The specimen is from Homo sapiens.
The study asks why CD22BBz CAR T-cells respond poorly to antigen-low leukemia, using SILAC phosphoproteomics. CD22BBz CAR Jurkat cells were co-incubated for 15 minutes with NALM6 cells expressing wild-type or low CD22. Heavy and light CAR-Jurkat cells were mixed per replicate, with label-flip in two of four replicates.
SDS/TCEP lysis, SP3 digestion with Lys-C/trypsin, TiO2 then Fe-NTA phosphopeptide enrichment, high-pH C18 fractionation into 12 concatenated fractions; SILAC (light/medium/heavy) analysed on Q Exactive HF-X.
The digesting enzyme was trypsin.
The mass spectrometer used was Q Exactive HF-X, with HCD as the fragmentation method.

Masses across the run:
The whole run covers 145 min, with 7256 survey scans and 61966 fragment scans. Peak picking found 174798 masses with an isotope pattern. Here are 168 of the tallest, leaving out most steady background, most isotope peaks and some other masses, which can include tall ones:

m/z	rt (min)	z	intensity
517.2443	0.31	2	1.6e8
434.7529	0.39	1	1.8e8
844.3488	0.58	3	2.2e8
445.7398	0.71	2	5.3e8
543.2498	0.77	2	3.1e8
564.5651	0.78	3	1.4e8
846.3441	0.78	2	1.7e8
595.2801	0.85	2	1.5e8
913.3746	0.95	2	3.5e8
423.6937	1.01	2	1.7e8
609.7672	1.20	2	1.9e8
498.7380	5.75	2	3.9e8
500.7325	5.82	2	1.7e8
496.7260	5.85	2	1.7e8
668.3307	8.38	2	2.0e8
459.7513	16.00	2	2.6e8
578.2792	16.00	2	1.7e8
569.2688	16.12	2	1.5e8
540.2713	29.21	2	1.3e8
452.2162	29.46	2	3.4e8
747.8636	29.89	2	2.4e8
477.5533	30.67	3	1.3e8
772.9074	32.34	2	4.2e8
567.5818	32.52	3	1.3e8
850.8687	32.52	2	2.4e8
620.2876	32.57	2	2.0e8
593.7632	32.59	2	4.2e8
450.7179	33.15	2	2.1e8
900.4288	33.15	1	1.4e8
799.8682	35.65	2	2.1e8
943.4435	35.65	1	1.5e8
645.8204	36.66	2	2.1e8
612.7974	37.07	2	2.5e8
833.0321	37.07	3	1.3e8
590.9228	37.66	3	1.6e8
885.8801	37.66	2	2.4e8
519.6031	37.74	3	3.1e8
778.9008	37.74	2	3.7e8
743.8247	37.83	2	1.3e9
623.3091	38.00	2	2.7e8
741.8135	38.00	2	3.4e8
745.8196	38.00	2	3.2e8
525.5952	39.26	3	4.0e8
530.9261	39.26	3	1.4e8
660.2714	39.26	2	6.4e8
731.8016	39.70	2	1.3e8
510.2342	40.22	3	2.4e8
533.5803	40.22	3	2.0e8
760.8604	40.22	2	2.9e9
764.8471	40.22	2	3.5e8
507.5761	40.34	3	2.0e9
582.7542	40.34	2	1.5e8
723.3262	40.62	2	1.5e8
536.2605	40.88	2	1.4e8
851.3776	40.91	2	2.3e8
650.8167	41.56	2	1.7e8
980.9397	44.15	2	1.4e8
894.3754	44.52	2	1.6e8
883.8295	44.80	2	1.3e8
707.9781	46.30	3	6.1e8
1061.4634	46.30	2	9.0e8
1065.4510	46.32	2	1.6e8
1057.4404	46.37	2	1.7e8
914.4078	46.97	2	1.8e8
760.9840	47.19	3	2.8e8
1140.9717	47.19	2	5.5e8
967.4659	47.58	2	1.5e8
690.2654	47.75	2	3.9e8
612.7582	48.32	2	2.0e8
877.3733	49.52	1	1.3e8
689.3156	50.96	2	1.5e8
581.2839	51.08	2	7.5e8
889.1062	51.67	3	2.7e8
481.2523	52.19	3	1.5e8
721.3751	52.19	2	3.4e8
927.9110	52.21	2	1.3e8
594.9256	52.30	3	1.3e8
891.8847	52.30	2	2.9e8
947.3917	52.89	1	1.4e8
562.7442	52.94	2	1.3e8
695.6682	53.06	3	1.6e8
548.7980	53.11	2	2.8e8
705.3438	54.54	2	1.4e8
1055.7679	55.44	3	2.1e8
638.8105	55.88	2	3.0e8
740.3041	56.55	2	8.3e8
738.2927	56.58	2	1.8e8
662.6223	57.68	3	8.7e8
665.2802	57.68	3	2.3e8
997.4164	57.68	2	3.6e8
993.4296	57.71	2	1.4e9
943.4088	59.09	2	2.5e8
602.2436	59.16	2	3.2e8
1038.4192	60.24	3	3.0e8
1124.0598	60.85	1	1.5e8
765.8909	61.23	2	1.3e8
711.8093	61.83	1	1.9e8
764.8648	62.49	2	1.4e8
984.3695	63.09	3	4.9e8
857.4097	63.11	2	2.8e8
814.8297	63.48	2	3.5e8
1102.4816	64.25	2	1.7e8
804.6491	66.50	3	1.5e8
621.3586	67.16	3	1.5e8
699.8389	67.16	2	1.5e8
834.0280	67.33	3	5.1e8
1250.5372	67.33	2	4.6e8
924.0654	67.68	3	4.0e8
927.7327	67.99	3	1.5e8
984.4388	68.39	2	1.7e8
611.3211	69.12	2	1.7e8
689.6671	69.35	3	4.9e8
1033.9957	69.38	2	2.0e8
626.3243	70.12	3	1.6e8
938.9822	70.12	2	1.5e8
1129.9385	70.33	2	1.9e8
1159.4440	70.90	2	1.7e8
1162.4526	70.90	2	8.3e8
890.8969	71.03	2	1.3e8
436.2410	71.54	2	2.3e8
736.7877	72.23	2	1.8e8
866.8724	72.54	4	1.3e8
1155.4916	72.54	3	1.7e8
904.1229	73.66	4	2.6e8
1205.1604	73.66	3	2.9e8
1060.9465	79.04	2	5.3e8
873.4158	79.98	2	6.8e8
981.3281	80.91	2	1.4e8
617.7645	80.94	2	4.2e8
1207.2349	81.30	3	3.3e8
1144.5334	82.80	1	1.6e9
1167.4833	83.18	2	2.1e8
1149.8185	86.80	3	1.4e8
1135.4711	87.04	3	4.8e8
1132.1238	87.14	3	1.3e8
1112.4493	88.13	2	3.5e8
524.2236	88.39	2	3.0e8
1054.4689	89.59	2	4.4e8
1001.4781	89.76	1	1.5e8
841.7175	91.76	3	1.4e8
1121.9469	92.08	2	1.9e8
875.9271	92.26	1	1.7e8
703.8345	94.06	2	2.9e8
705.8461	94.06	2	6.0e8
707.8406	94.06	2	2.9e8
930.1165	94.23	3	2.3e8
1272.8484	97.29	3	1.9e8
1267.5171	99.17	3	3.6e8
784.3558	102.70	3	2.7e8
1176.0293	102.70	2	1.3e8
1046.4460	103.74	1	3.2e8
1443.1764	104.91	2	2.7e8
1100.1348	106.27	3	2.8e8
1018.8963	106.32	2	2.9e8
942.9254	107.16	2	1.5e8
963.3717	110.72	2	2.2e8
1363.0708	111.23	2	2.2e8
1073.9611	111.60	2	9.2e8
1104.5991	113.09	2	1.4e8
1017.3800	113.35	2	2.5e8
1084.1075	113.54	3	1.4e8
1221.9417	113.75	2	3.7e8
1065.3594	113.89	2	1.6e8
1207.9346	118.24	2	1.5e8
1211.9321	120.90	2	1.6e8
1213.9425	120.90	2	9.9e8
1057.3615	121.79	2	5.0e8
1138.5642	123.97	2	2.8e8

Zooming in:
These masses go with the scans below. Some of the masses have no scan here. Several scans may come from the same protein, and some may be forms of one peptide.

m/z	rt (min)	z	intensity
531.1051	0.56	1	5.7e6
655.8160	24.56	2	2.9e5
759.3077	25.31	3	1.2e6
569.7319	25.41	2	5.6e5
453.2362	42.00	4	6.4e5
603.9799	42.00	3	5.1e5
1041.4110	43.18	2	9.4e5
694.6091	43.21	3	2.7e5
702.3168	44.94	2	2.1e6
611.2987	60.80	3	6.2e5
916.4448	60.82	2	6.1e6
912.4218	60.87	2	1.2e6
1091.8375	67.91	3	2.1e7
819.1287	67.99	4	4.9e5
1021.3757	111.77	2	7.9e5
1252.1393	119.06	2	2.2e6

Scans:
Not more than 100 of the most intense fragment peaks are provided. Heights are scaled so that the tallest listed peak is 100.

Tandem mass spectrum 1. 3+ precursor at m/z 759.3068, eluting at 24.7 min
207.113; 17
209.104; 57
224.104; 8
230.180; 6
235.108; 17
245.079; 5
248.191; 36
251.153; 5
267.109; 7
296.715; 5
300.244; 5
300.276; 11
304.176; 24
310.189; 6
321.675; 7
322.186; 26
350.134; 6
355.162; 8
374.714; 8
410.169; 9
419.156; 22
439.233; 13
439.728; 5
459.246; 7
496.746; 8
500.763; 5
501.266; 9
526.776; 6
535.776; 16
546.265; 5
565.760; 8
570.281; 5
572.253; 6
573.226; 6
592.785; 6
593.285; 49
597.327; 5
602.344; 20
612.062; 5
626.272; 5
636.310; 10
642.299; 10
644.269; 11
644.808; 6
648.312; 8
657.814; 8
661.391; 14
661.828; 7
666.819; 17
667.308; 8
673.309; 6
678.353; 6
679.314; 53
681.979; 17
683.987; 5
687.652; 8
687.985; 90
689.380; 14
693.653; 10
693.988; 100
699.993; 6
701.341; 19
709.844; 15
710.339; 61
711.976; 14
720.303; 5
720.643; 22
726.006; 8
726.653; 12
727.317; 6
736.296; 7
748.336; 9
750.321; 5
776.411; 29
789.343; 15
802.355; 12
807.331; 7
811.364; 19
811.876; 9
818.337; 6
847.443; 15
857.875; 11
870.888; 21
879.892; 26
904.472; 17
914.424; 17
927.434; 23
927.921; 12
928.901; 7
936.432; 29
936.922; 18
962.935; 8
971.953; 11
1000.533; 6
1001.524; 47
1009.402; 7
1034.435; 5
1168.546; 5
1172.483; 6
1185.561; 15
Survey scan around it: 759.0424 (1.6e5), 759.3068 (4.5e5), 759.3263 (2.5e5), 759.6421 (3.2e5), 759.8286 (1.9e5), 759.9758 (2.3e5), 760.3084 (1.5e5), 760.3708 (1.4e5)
What it could be:
1. HAIHS[Phospho]S[Phospho]DTTSSDEER[Label:13C(6)]FER[Label:13C(6)], 20%
2. HAIHSS[Phospho]DTTSS[Phospho]DEER[Label:13C(6)]FER[Label:13C(6)], 5%
3. HAIHS[Phospho]SDT[Phospho]TSSDEER[Label:13C(6)]FER[Label:13C(6)], 5%
4. HAIHSSDT[Phospho]TSS[Phospho]DEER[Label:13C(6)]FER[Label:13C(6)], 5%
The doubt is over which residue is modified.
From: ATPase family AAA domain-containing protein 2B (ATAD2B, Q9ULI0), if the peptide is right
Labelled peaks under the best match: 209.104 = b2 | 322.186 = b3 | 304.176 = b3-H2O | 602.344 = y4-NH3 | 439.233 = y6++ | 726.653 = parent-H3PO4+++ | 496.746 = y7++ | 374.714 = y5++ | 459.246 = b4 | 310.189 = y4++

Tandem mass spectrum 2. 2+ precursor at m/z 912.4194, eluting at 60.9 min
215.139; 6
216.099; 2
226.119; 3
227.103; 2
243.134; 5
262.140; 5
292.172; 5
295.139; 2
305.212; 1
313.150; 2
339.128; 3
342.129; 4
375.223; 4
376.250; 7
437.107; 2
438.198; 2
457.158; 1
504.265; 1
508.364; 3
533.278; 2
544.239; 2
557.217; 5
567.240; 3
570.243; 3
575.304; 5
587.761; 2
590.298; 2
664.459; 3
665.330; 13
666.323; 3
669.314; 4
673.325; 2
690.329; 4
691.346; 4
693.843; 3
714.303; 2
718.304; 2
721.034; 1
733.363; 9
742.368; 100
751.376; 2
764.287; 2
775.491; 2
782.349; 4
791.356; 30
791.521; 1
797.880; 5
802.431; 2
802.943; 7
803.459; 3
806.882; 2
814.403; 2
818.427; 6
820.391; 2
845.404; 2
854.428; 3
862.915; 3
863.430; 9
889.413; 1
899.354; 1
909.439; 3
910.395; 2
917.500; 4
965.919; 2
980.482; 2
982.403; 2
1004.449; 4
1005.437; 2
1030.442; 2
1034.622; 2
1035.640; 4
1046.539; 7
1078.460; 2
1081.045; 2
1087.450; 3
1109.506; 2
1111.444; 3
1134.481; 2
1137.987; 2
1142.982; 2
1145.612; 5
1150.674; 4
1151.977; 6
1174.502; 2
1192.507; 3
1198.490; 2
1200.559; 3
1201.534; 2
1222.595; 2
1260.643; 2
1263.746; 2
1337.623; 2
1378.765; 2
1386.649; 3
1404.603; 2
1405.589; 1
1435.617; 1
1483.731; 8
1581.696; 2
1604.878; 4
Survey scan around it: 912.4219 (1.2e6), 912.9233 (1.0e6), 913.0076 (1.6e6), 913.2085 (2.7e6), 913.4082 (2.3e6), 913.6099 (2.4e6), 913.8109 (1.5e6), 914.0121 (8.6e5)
What it could be:
1. LEPGS[Phospho]DVEVKDAELDK, 99%
From: ATPase family AAA domain-containing protein 2B (ATAD2B, Q9ULI0)
Labelled peaks: 742.368 = y14-H3PO4++ | 791.356 = y14++ | 665.330 = y12-H3PO4++ | 863.430 = parent-H3PO4++ | 1483.731 = y14-H3PO4 | 1046.539 = y9 | 818.427 = y7 | 215.139 = a2 | 575.304 = y5 | 243.134 = b2 | 1145.612 = y10 | 262.140 = y2 | 917.500 = y8 | 375.223 = y3 | 690.329 = y6 | 782.349 = y14-H2O++ | 693.843 = y13-H3PO4++ | 1260.643 = y11 | 437.107 = internal-PGS[Phospho]D | 1222.595 = b12-H3PO4 | 806.882 = y15-H3PO4++ | 1581.696 = y14 | 227.103 = internal-EP | 504.265 = y4

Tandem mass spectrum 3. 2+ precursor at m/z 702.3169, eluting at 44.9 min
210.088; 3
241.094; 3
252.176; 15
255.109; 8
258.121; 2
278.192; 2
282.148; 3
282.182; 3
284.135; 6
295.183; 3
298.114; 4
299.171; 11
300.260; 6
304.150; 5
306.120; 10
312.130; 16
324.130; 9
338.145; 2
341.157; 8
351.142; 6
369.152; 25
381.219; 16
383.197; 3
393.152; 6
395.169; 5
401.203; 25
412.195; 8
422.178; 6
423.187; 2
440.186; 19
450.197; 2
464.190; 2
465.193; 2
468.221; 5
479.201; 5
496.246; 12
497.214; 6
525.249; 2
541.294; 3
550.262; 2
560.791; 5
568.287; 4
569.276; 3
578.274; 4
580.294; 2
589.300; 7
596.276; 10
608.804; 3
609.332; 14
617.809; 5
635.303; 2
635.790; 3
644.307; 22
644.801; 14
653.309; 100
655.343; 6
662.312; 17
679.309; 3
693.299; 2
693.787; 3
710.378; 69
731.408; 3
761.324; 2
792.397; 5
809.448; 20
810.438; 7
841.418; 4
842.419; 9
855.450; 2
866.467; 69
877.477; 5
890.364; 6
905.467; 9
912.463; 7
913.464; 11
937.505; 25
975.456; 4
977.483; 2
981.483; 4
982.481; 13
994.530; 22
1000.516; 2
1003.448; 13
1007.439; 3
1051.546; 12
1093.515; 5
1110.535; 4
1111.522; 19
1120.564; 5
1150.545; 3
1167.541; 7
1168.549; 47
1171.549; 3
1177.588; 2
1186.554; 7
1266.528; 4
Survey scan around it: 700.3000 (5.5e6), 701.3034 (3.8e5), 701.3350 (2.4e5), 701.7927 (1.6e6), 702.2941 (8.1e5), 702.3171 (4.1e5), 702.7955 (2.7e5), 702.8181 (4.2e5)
What it could be:
1. AGGS[Phospho]GGAGVTLDEAR[Label:13C(6)], 99%
From: ATPase family AAA domain-containing protein 2B (ATAD2B, Q9ULI0)
Labelled peaks: 866.467 = y8 | 710.378 = y6 | 369.152 = b6-H3PO4 | 937.505 = y9 | 994.530 = y10 | 809.448 = y7 | 440.186 = b7-H3PO4 | 312.130 = b5-H3PO4 | 381.219 = y3 | 252.176 = y2 | 609.332 = y5 | 496.246 = y4 | 1051.546 = y11 | 596.276 = b9-H3PO4 | 255.109 = b4-H3PO4 | 589.300 = y13-H3PO4++ | 497.214 = b8-H3PO4 | 560.791 = y12-H3PO4++ | 1120.564 = y12-H3PO4 | 617.809 = y14-H3PO4++ | 1177.588 = y13-H3PO4

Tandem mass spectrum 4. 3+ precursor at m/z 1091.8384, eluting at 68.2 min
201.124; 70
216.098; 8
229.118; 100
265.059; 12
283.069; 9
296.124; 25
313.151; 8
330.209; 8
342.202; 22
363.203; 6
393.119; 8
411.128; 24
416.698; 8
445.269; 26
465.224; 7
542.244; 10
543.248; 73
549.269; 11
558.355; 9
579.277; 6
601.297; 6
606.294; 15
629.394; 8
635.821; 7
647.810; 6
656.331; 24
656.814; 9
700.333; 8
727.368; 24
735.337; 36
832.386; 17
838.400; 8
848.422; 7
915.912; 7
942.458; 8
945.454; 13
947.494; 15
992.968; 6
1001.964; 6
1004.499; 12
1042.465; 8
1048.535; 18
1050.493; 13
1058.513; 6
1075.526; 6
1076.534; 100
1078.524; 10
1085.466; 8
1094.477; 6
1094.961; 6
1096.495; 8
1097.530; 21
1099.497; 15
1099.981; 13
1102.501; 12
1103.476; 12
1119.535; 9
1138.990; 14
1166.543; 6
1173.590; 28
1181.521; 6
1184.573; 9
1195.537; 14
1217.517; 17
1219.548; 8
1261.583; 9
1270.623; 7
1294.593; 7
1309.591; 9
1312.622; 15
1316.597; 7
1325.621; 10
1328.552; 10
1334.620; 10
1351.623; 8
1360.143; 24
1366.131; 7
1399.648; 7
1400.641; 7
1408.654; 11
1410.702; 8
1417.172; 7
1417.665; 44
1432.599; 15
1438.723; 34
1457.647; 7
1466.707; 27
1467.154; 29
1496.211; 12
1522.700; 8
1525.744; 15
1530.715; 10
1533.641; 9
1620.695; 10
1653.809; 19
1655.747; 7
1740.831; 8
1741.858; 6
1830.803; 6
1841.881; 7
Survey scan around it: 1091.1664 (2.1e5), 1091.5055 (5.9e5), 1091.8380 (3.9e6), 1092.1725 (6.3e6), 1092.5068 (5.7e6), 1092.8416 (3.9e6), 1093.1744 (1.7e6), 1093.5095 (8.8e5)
What it could be:
1. DLLPSGSR[Label:13C(6)]DEPPPASQSTSQDC[Carbamidomethyl]SQALK[Label:2H(4)]QS[Phospho]P, 99%
From: Transport and Golgi organization protein 1 homolog (MIA3, Q5JRA6)
Labelled peaks: 1076.534 = b10 | 229.118 = b2 | 543.248 = y4 | 201.124 = a2 | 1417.665 = y27-H3PO4++ | 1438.723 = b14 | 1173.590 = b11 | 445.269 = y4-H3PO4 | 727.368 = y6 | 411.128 = y3 | 656.331 = y5 | 342.202 = b3 | 1653.809 = b16 | 1048.535 = a10 | 1217.517 = y10 | 1099.497 = y20++ | 947.494 = b9 | 1525.744 = b15 | 1432.599 = y12 | 606.294 = internal-PSGSR[Label:13C(6)]D | 1050.493 = y20-H3PO4++ | 265.059 = y2-H2O | 1004.499 = y9-H3PO4 | 1102.501 = y9 | 1496.211 = b28++ | 1620.695 = y14 | 1334.620 = y12-H3PO4 | 1325.621 = y25-H3PO4++ | 1328.552 = y11-NH3 | 1530.715 = b29-H3PO4++ | 283.069 = y2 | 1309.591 = b25++ | 558.355 = y5-H3PO4 | 1119.535 = y10-H3PO4 | 1533.641 = y13 | 942.458 = y8 | 393.119 = y3-H2O | 838.400 = y7-NH3 | 1522.700 = y14-H3PO4 | 1085.466 = y9-NH3 | 629.394 = y6-H3PO4 | 1740.831 = b17 | 216.098 = internal-SQ | 313.151 = y3-H3PO4 | 1042.465 = y19-NH3++ | 1841.881 = b18 | 635.821 = b12++ | 1457.647 = y27-H2O++ | 1270.623 = b12 | 1366.131 = b26++ | 363.203 = internal-PPPA | 1058.513 = b10-H2O | 1166.543 = b22++ | 1001.964 = y19-H3PO4++

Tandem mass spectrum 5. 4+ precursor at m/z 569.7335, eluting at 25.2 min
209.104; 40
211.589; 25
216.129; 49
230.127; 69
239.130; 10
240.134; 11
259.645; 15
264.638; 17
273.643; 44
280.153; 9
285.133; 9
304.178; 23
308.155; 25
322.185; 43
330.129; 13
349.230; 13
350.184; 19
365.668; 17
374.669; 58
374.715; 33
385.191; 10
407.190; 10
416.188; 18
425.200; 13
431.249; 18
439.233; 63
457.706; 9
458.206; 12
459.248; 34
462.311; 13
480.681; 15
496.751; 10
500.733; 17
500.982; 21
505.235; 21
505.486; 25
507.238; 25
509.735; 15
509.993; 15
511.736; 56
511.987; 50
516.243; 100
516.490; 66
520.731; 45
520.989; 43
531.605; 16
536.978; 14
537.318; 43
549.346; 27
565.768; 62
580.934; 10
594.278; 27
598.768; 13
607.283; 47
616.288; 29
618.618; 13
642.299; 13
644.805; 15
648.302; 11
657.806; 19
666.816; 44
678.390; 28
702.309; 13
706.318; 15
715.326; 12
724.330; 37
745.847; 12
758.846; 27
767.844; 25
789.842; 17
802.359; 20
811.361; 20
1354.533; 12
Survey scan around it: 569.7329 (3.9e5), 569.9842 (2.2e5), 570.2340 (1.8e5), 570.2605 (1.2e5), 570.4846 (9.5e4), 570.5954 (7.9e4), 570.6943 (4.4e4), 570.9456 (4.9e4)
What it could be:
1. HAIHSS[Phospho]DTTS[Phospho]SDEER[Label:13C(6)]FER[Label:13C(6)], 20%
2. HAIHSS[Phospho]DTTSS[Phospho]DEER[Label:13C(6)]FER[Label:13C(6)], 15%
3. HAIHSS[Phospho]DTT[Phospho]SSDEER[Label:13C(6)]FER[Label:13C(6)], 15%
4. HAIHS[Phospho]SDTTS[Phospho]SDEER[Label:13C(6)]FER[Label:13C(6)], 15%
The doubt is over which residue is modified.
From: ATPase family AAA domain-containing protein 2B (ATAD2B, Q9ULI0), if the peptide is right
Labelled peaks under the best match: 230.127 = b4++ | 439.233 = y6++ | 273.643 = b5++ | 322.185 = b3 | 209.104 = b2 | 459.248 = b4 | 374.715 = y5++ | 308.155 = b6-H3PO4++ | 304.178 = b3-H2O | 431.249 = a4 | 416.188 = b8-H3PO4++ | 264.638 = b5-H2O++ | 365.668 = b7-H3PO4++ | 496.751 = y7++

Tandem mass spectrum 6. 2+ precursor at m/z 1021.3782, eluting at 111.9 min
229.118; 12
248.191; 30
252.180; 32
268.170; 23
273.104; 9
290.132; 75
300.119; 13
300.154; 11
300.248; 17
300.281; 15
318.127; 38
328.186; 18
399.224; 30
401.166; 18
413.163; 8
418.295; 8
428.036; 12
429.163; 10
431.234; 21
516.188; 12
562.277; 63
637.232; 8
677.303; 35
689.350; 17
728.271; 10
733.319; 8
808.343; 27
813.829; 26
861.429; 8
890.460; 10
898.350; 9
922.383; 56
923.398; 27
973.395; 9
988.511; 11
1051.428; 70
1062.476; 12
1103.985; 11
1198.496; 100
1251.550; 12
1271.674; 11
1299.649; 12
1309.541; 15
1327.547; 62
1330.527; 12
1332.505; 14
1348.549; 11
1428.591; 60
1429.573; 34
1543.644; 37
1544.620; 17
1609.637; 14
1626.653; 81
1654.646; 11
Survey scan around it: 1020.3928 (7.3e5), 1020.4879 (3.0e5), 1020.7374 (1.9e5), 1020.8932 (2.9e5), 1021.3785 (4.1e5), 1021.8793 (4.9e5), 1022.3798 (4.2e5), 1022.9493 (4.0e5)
What it could be:
1. MWT[Phospho]DTEFENMDMYSR[Label:13C(6)], 98%
From: ATPase family AAA domain-containing protein 2B (ATAD2B, Q9ULI0)
Labelled peaks: 1198.496 = y9 | 1626.653 = y13-H3PO4 | 290.132 = a2 | 1051.428 = y8 | 562.277 = y4 | 1327.547 = y10 | 1428.591 = y11 | 922.383 = y7 | 318.127 = b2 | 677.303 = y5 | 808.343 = y6 | 813.829 = y13-H3PO4++ | 268.170 = y2 | 431.234 = y3 | 401.166 = b3-H3PO4 | 1309.541 = y10-H2O | 300.119 = b2-H2O | 516.188 = b4-H3PO4

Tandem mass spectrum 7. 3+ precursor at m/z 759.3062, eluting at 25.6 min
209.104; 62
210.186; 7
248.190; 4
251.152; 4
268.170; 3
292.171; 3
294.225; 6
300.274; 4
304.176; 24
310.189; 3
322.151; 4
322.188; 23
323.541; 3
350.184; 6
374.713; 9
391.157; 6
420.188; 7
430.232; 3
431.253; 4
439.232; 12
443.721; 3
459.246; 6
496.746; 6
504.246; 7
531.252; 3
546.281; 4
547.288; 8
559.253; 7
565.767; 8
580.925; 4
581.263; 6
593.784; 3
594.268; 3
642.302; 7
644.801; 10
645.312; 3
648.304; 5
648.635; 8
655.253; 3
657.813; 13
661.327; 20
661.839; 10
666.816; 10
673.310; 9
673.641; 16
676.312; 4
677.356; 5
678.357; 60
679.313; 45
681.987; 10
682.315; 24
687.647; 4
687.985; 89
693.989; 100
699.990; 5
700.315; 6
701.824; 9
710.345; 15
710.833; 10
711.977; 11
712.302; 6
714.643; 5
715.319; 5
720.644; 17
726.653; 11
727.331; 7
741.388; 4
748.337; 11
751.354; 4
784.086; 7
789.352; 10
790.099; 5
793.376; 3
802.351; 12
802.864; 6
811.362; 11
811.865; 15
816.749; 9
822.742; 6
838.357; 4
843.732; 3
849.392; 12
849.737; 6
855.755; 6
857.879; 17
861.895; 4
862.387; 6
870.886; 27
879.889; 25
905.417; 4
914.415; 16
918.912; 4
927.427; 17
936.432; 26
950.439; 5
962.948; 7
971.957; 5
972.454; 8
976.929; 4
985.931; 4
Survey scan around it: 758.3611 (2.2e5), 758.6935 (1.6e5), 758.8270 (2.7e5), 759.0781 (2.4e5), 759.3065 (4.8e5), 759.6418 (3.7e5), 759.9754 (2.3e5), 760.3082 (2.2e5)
What it could be:
1. HAIHSSDTTS[Phospho]S[Phospho]DEER[Label:13C(6)]FER[Label:13C(6)], 60%
2. HAIHSS[Phospho]DTTSS[Phospho]DEER[Label:13C(6)]FER[Label:13C(6)], 5%
3. HAIHSSDTT[Phospho]SS[Phospho]DEER[Label:13C(6)]FER[Label:13C(6)], 5%
The doubt is over which residue is modified.
From: ATPase family AAA domain-containing protein 2B (ATAD2B, Q9ULI0), if the peptide is right
Labelled peaks under the best match: 209.104 = b2 | 304.176 = b3-H2O | 322.188 = b3 | 849.392 = b8 | 439.232 = y6++ | 748.337 = b7 | 726.653 = parent-H3PO4+++ | 374.713 = y5++ | 459.246 = b4 | 496.746 = y7++ | 950.439 = b9 | 431.253 = a4 | 546.281 = b5 | 310.189 = y4++ | 531.252 = y8-H3PO4++ | 292.171 = y2-H2O | 430.232 = y6-H2O++

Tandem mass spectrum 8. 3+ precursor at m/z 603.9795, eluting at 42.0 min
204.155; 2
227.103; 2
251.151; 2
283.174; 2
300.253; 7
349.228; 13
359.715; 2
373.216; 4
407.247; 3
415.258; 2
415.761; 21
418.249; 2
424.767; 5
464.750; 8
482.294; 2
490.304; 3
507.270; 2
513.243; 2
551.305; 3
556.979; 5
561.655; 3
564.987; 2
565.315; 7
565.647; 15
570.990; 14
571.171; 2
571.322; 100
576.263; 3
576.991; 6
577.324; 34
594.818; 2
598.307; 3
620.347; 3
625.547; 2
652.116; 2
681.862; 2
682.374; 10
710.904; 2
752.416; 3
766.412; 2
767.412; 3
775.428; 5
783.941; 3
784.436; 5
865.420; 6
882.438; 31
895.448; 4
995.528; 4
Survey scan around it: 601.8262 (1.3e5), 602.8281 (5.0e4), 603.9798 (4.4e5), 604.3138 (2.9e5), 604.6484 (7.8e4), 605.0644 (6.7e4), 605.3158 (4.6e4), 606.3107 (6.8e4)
What it could be:
1. R[Label:13C(6)]ENTLFDIHR[Label:13C(6)]S[Phospho]PAR[Label:13C(6)], 99%
From: ATPase family AAA domain-containing protein 2B (ATAD2B, Q9ULI0)
Labelled peaks: 571.322 = parent-H3PO4+++ | 882.438 = b7 | 415.761 = y7-H3PO4++ | 349.228 = y3 | 682.374 = b11-H3PO4++ | 464.750 = y7++ | 865.420 = b7-NH3 | 775.428 = y13-H3PO4++ | 995.528 = b8 | 767.412 = b6 | 598.307 = parent-NH3+++ | 620.347 = b5 | 766.412 = b13-H3PO4++ | 507.270 = b4 | 418.249 = y4-H3PO4 | 513.243 = internal-FDIH | 710.904 = y12-H3PO4++ | 251.151 = internal-IH

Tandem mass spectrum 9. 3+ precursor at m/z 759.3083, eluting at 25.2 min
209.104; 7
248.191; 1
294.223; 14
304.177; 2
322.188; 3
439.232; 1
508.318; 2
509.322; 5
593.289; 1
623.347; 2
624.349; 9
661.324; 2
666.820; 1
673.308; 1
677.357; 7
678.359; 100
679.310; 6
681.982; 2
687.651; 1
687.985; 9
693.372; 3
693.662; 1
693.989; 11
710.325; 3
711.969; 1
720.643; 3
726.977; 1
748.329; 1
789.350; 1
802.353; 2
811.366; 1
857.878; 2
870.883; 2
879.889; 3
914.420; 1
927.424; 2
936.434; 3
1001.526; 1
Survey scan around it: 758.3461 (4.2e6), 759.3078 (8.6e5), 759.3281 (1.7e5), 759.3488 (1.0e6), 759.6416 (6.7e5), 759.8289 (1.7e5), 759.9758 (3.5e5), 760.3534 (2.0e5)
What it could be: no reliable match

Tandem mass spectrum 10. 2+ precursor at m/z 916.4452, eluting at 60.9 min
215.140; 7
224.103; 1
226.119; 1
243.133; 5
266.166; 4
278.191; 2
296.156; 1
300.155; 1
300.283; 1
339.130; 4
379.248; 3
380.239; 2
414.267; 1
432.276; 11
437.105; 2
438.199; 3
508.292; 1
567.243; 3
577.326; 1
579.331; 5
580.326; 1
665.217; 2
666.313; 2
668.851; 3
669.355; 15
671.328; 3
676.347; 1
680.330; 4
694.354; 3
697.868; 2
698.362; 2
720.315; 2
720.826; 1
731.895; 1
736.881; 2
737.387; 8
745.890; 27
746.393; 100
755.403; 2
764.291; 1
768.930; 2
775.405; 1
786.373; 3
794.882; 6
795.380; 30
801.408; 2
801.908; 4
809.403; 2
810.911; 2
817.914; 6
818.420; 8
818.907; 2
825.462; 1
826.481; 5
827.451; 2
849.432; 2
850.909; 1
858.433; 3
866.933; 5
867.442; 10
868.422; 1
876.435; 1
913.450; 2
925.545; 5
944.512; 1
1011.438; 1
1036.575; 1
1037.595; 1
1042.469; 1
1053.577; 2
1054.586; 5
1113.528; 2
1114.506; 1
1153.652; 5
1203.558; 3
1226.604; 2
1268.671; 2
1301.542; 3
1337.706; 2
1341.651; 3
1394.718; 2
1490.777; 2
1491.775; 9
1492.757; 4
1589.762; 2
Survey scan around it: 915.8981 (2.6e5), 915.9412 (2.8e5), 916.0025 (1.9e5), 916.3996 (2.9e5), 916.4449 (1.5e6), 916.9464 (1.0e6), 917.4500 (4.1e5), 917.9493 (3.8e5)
Compared with scan 2, this peptide measures about 8.05 Da heavier. Shared peaks include scan 2's b2. Shifted by that mass: scan 2's y7 to 826.481, y8 to 925.545, y9 to 1054.586, y10 to 1153.652, y11 to 1268.671.
What it could be:
1. LEPGS[Phospho]DVEVK[Label:2H(4)]DAELDK[Label:2H(4)], 99%
From: ATPase family AAA domain-containing protein 2B (ATAD2B, Q9ULI0)
Labelled peaks: 746.393 = y14-H3PO4++ | 795.380 = y14++ | 669.355 = y12-H3PO4++ | 1491.775 = y14-H3PO4 | 215.140 = a2 | 1153.652 = y10 | 579.331 = y5 | 925.545 = y8 | 826.481 = y7 | 243.133 = b2 | 1054.586 = y9 | 266.166 = y2 | 680.330 = b7-H3PO4 | 694.354 = y6 | 379.248 = y3 | 786.373 = y14-H2O++ | 697.868 = y13-H3PO4++ | 1268.671 = y11 | 810.911 = y15-H3PO4++ | 437.105 = internal-PGS[Phospho]D | 1337.706 = y12-H3PO4 | 1394.718 = y13-H3PO4 | 1226.604 = b12-H3PO4 | 665.217 = internal-PGS[Phospho]DVE | 1589.762 = y14 | 1036.575 = y9-H2O | 577.326 = y10++ | 508.292 = y4 | 676.347 = y6-H2O | 850.909 = y15-H2O++

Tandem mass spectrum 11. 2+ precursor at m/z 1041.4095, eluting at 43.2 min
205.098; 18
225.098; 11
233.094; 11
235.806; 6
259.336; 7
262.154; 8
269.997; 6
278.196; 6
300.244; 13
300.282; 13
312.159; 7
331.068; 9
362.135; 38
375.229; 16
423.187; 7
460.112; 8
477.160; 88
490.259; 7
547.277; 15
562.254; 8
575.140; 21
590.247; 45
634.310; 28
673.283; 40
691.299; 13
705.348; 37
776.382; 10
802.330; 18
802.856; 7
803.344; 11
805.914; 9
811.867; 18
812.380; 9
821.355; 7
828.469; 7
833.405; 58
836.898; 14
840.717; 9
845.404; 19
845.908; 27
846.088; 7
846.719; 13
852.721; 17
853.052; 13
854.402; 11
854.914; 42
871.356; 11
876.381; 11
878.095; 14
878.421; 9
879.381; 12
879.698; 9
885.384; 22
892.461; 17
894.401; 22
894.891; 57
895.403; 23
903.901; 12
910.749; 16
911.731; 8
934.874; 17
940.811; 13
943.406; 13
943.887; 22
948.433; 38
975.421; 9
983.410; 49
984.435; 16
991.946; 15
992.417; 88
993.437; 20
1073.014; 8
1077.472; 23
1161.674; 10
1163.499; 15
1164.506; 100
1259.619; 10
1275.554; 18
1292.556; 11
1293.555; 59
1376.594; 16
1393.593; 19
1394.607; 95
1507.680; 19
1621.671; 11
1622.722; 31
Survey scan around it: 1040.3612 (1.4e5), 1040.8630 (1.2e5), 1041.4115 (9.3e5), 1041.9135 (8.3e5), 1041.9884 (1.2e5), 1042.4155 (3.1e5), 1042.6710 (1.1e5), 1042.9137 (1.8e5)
What it could be:
1. S[Phospho]YEDLTESEDGAASGDSHK[Label:2H(4)], 99%
From: Vacuolar fusion protein MON1 homolog A (MON1A, Q86VX9)
Labelled peaks: 1164.506 = y12 | 1394.607 = y14 | 992.417 = parent-H3PO4++ | 477.160 = b4-H3PO4 | 1293.555 = y13 | 833.405 = y9 | 590.247 = b5-H3PO4 | 362.135 = b3-H3PO4 | 948.433 = y10 | 705.348 = y7 | 1622.722 = y16 | 634.310 = y6 | 1077.472 = y11 | 575.140 = b4 | 1507.680 = y15 | 1275.554 = y13-H2O | 811.867 = y16++ | 1376.594 = y14-H2O | 375.229 = y3 | 547.277 = y5 | 691.299 = b6-H3PO4 | 876.381 = y17++ | 225.098 = internal-SH | 233.094 = b2-H3PO4 | 803.344 = y16-NH3++ | 776.382 = y8 | 331.068 = b2 | 460.112 = b3 | 490.259 = y4 | 802.856 = y16-H2O++

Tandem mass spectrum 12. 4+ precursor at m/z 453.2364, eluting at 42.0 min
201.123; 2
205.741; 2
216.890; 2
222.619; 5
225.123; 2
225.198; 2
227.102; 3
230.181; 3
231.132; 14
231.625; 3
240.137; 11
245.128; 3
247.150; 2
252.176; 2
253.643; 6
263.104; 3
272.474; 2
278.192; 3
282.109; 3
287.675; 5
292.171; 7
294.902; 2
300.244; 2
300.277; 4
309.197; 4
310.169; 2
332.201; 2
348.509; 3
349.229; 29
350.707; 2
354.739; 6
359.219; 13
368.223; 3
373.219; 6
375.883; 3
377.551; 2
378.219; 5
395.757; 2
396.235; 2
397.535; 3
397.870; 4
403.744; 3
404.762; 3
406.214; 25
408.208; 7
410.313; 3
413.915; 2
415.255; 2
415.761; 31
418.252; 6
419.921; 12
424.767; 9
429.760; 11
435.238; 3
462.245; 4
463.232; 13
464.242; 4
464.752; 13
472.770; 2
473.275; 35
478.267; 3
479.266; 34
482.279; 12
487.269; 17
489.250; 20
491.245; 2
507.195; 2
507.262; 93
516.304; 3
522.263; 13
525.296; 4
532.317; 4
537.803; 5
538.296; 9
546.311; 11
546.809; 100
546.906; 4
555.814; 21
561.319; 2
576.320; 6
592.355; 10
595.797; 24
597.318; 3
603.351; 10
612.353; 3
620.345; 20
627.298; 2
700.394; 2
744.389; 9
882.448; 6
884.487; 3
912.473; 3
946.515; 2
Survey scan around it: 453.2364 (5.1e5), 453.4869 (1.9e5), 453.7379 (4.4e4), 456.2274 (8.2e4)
Same neutral mass as scan 8, at another charge and at about the same time. Recurring here: that scan's b4, b5, b7, y3 and y7++.
What it could be:
1. R[Label:13C(6)]ENTLFDIHR[Label:13C(6)]S[Phospho]PAR[Label:13C(6)], 99%
From: ATPase family AAA domain-containing protein 2B (ATAD2B, Q9ULI0)
Labelled peaks: 546.809 = y9-H3PO4++ | 507.262 = b4 | 473.275 = y8-H3PO4++ | 479.266 = a4 | 415.761 = y7-H3PO4++ | 349.229 = y3 | 406.214 = b3 | 595.797 = y9++ | 489.250 = b4-H2O | 620.345 = b5 | 359.219 = y6-H3PO4++ | 522.263 = y8++ | 464.752 = y7++ | 603.351 = y10-H3PO4++ | 592.355 = a5 | 408.208 = y6++ | 292.171 = b2 | 418.252 = y4-H3PO4 | 882.448 = b7 | 378.219 = a3 | 397.870 = y9+++ iso1 | 245.128 = b4-H2O++ | 348.509 = y8+++ | 263.104 = internal-FD | 397.535 = y9+++ | 332.201 = y3-NH3 | 272.474 = y6+++ | 252.176 = y2 | 310.169 = y7+++

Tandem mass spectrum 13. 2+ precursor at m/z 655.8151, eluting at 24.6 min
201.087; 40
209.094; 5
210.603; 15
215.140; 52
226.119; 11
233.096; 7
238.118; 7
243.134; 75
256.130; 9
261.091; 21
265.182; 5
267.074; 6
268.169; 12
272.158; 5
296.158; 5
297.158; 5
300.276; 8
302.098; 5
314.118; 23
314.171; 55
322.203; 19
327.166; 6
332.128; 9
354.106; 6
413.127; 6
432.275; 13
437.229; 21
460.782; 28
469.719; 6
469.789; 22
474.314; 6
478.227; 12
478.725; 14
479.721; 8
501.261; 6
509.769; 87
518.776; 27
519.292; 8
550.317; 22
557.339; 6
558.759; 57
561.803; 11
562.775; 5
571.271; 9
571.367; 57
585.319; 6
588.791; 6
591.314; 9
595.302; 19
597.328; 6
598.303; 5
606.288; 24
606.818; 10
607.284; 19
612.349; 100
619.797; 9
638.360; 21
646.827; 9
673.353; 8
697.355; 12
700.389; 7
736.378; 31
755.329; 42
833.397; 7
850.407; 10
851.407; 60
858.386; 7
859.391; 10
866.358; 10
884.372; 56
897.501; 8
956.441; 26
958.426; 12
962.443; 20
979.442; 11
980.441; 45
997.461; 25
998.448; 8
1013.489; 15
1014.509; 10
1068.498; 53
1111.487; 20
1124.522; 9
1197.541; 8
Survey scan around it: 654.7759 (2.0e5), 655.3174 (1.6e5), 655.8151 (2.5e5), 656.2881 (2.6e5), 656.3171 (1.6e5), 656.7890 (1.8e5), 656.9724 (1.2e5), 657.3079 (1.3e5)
What it could be:
1. LEALEC[Carbamidomethyl]SNNEK[Label:2H(4)], 99%
From: ATPase family AAA domain-containing protein 2B (ATAD2B, Q9ULI0)
Labelled peaks: 243.134 = b2 | 884.372 = y7 | 314.171 = b3 | 1068.498 = y9 | 215.140 = a2 | 980.441 = y8-NH3 | 755.329 = y6 | 997.461 = y8 | 595.302 = y5 | 979.442 = y8-H2O | 866.358 = y7-H2O | 1197.541 = y10 | 296.158 = b3-H2O

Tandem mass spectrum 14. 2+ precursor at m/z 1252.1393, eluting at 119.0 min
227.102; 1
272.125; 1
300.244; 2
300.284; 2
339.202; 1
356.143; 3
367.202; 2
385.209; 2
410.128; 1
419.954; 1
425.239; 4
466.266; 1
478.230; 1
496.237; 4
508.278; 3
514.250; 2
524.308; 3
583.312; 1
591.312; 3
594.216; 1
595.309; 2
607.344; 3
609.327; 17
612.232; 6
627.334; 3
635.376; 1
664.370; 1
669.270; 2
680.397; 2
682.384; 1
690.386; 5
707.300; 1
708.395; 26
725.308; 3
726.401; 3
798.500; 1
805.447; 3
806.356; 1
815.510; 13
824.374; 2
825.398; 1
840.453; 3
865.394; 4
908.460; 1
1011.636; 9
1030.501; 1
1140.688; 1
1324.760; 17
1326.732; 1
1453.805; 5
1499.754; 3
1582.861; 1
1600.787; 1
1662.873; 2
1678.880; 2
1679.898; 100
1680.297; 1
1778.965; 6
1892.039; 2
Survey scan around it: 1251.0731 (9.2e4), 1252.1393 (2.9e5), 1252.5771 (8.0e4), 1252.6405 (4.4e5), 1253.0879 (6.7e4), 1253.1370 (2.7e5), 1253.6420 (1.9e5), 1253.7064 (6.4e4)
What it could be:
1. TTS[Phospho]LELVPEEPSEPVPPLIVDR[Label:13C(6)], 60%
2. TT[Phospho]SLELVPEEPSEPVPPLIVDR[Label:13C(6)], 20%
3. T[Phospho]TSLELVPEEPSEPVPPLIVDR[Label:13C(6)], 20%
The doubt is over which residue is modified.
From: ATPase family AAA domain-containing protein 2B (ATAD2B, Q9ULI0)
Labelled peaks under the best match: 1679.898 = y15 | 1324.760 = y12 | 815.510 = y7 | 1011.636 = y9 | 1778.965 = y16 | 612.232 = b5 | 1453.805 = y13 | 840.453 = y15++ | 725.308 = b6 | 627.334 = b6-H3PO4 | 356.143 = internal-PEE | 726.401 = b7-H3PO4 | 669.270 = internal-PEEPSE | 1892.039 = y17 | 385.209 = b4-H3PO4 | 824.374 = b7 | 1662.873 = y15-NH3 | 514.250 = b5-H3PO4 | 707.300 = b6-H2O | 1582.861 = y14 | 635.376 = internal-PPLIVD | 594.216 = b5-H2O | 272.125 = b3-H3PO4 | 1140.688 = y10 | 227.102 = internal-PE | 806.356 = b7-H2O

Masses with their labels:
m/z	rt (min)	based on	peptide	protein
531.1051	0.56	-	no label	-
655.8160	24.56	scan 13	LEALEC[Carbamidomethyl]SNNEK[Label:2H(4)]	ATAD2B
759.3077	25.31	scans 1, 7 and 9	HAIHSSDTTS[Phospho]S[Phospho]DEER[Label:13C(6)]FER[Label:13C(6)] (uncertain)	ATAD2B, if the peptide is right
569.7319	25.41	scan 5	HAIHSS[Phospho]DTTS[Phospho]SDEER[Label:13C(6)]FER[Label:13C(6)] (only a guess)	ATAD2B, if the peptide is right
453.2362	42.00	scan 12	R[Label:13C(6)]ENTLFDIHR[Label:13C(6)]S[Phospho]PAR[Label:13C(6)]	ATAD2B
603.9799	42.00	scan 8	R[Label:13C(6)]ENTLFDIHR[Label:13C(6)]S[Phospho]PAR[Label:13C(6)]	ATAD2B
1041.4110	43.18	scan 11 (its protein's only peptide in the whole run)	S[Phospho]YEDLTESEDGAASGDSHK[Label:2H(4)]	MON1A (rests on one peptide)
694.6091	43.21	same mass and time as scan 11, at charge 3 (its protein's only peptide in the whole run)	S[Phospho]YEDLTESEDGAASGDSHK[Label:2H(4)]	MON1A (rests on one peptide)
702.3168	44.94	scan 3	AGGS[Phospho]GGAGVTLDEAR[Label:13C(6)]	ATAD2B
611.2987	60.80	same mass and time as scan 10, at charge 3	LEPGS[Phospho]DVEVK[Label:2H(4)]DAELDK[Label:2H(4)]	ATAD2B
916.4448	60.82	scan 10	LEPGS[Phospho]DVEVK[Label:2H(4)]DAELDK[Label:2H(4)]	ATAD2B
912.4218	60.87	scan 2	LEPGS[Phospho]DVEVKDAELDK	ATAD2B
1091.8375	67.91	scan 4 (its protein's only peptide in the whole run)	DLLPSGSR[Label:13C(6)]DEPPPASQSTSQDC[Carbamidomethyl]SQALK[Label:2H(4)]QS[Phospho]P	MIA3 (rests on one peptide)
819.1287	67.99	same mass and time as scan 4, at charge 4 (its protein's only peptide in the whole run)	DLLPSGSR[Label:13C(6)]DEPPPASQSTSQDC[Carbamidomethyl]SQALK[Label:2H(4)]QS[Phospho]P	MIA3 (rests on one peptide)
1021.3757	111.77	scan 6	MWT[Phospho]DTEFENMDMYSR[Label:13C(6)]	ATAD2B
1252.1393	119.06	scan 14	TTS[Phospho]LELVPEEPSEPVPPLIVDR[Label:13C(6)] (site uncertain)	ATAD2B

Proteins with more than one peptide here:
- Scans 2, 3, 6, 8, 10, 12, 13 and 14: 6 peptides of ATPase family AAA domain-containing protein 2B (ATAD2B, Q9ULI0). These scans cover residues 58-72, 219-233, 308-321, 1332-1358 and 1377-1398 of its 1458 residues. Scans 1, 5 and 7 may belong here too.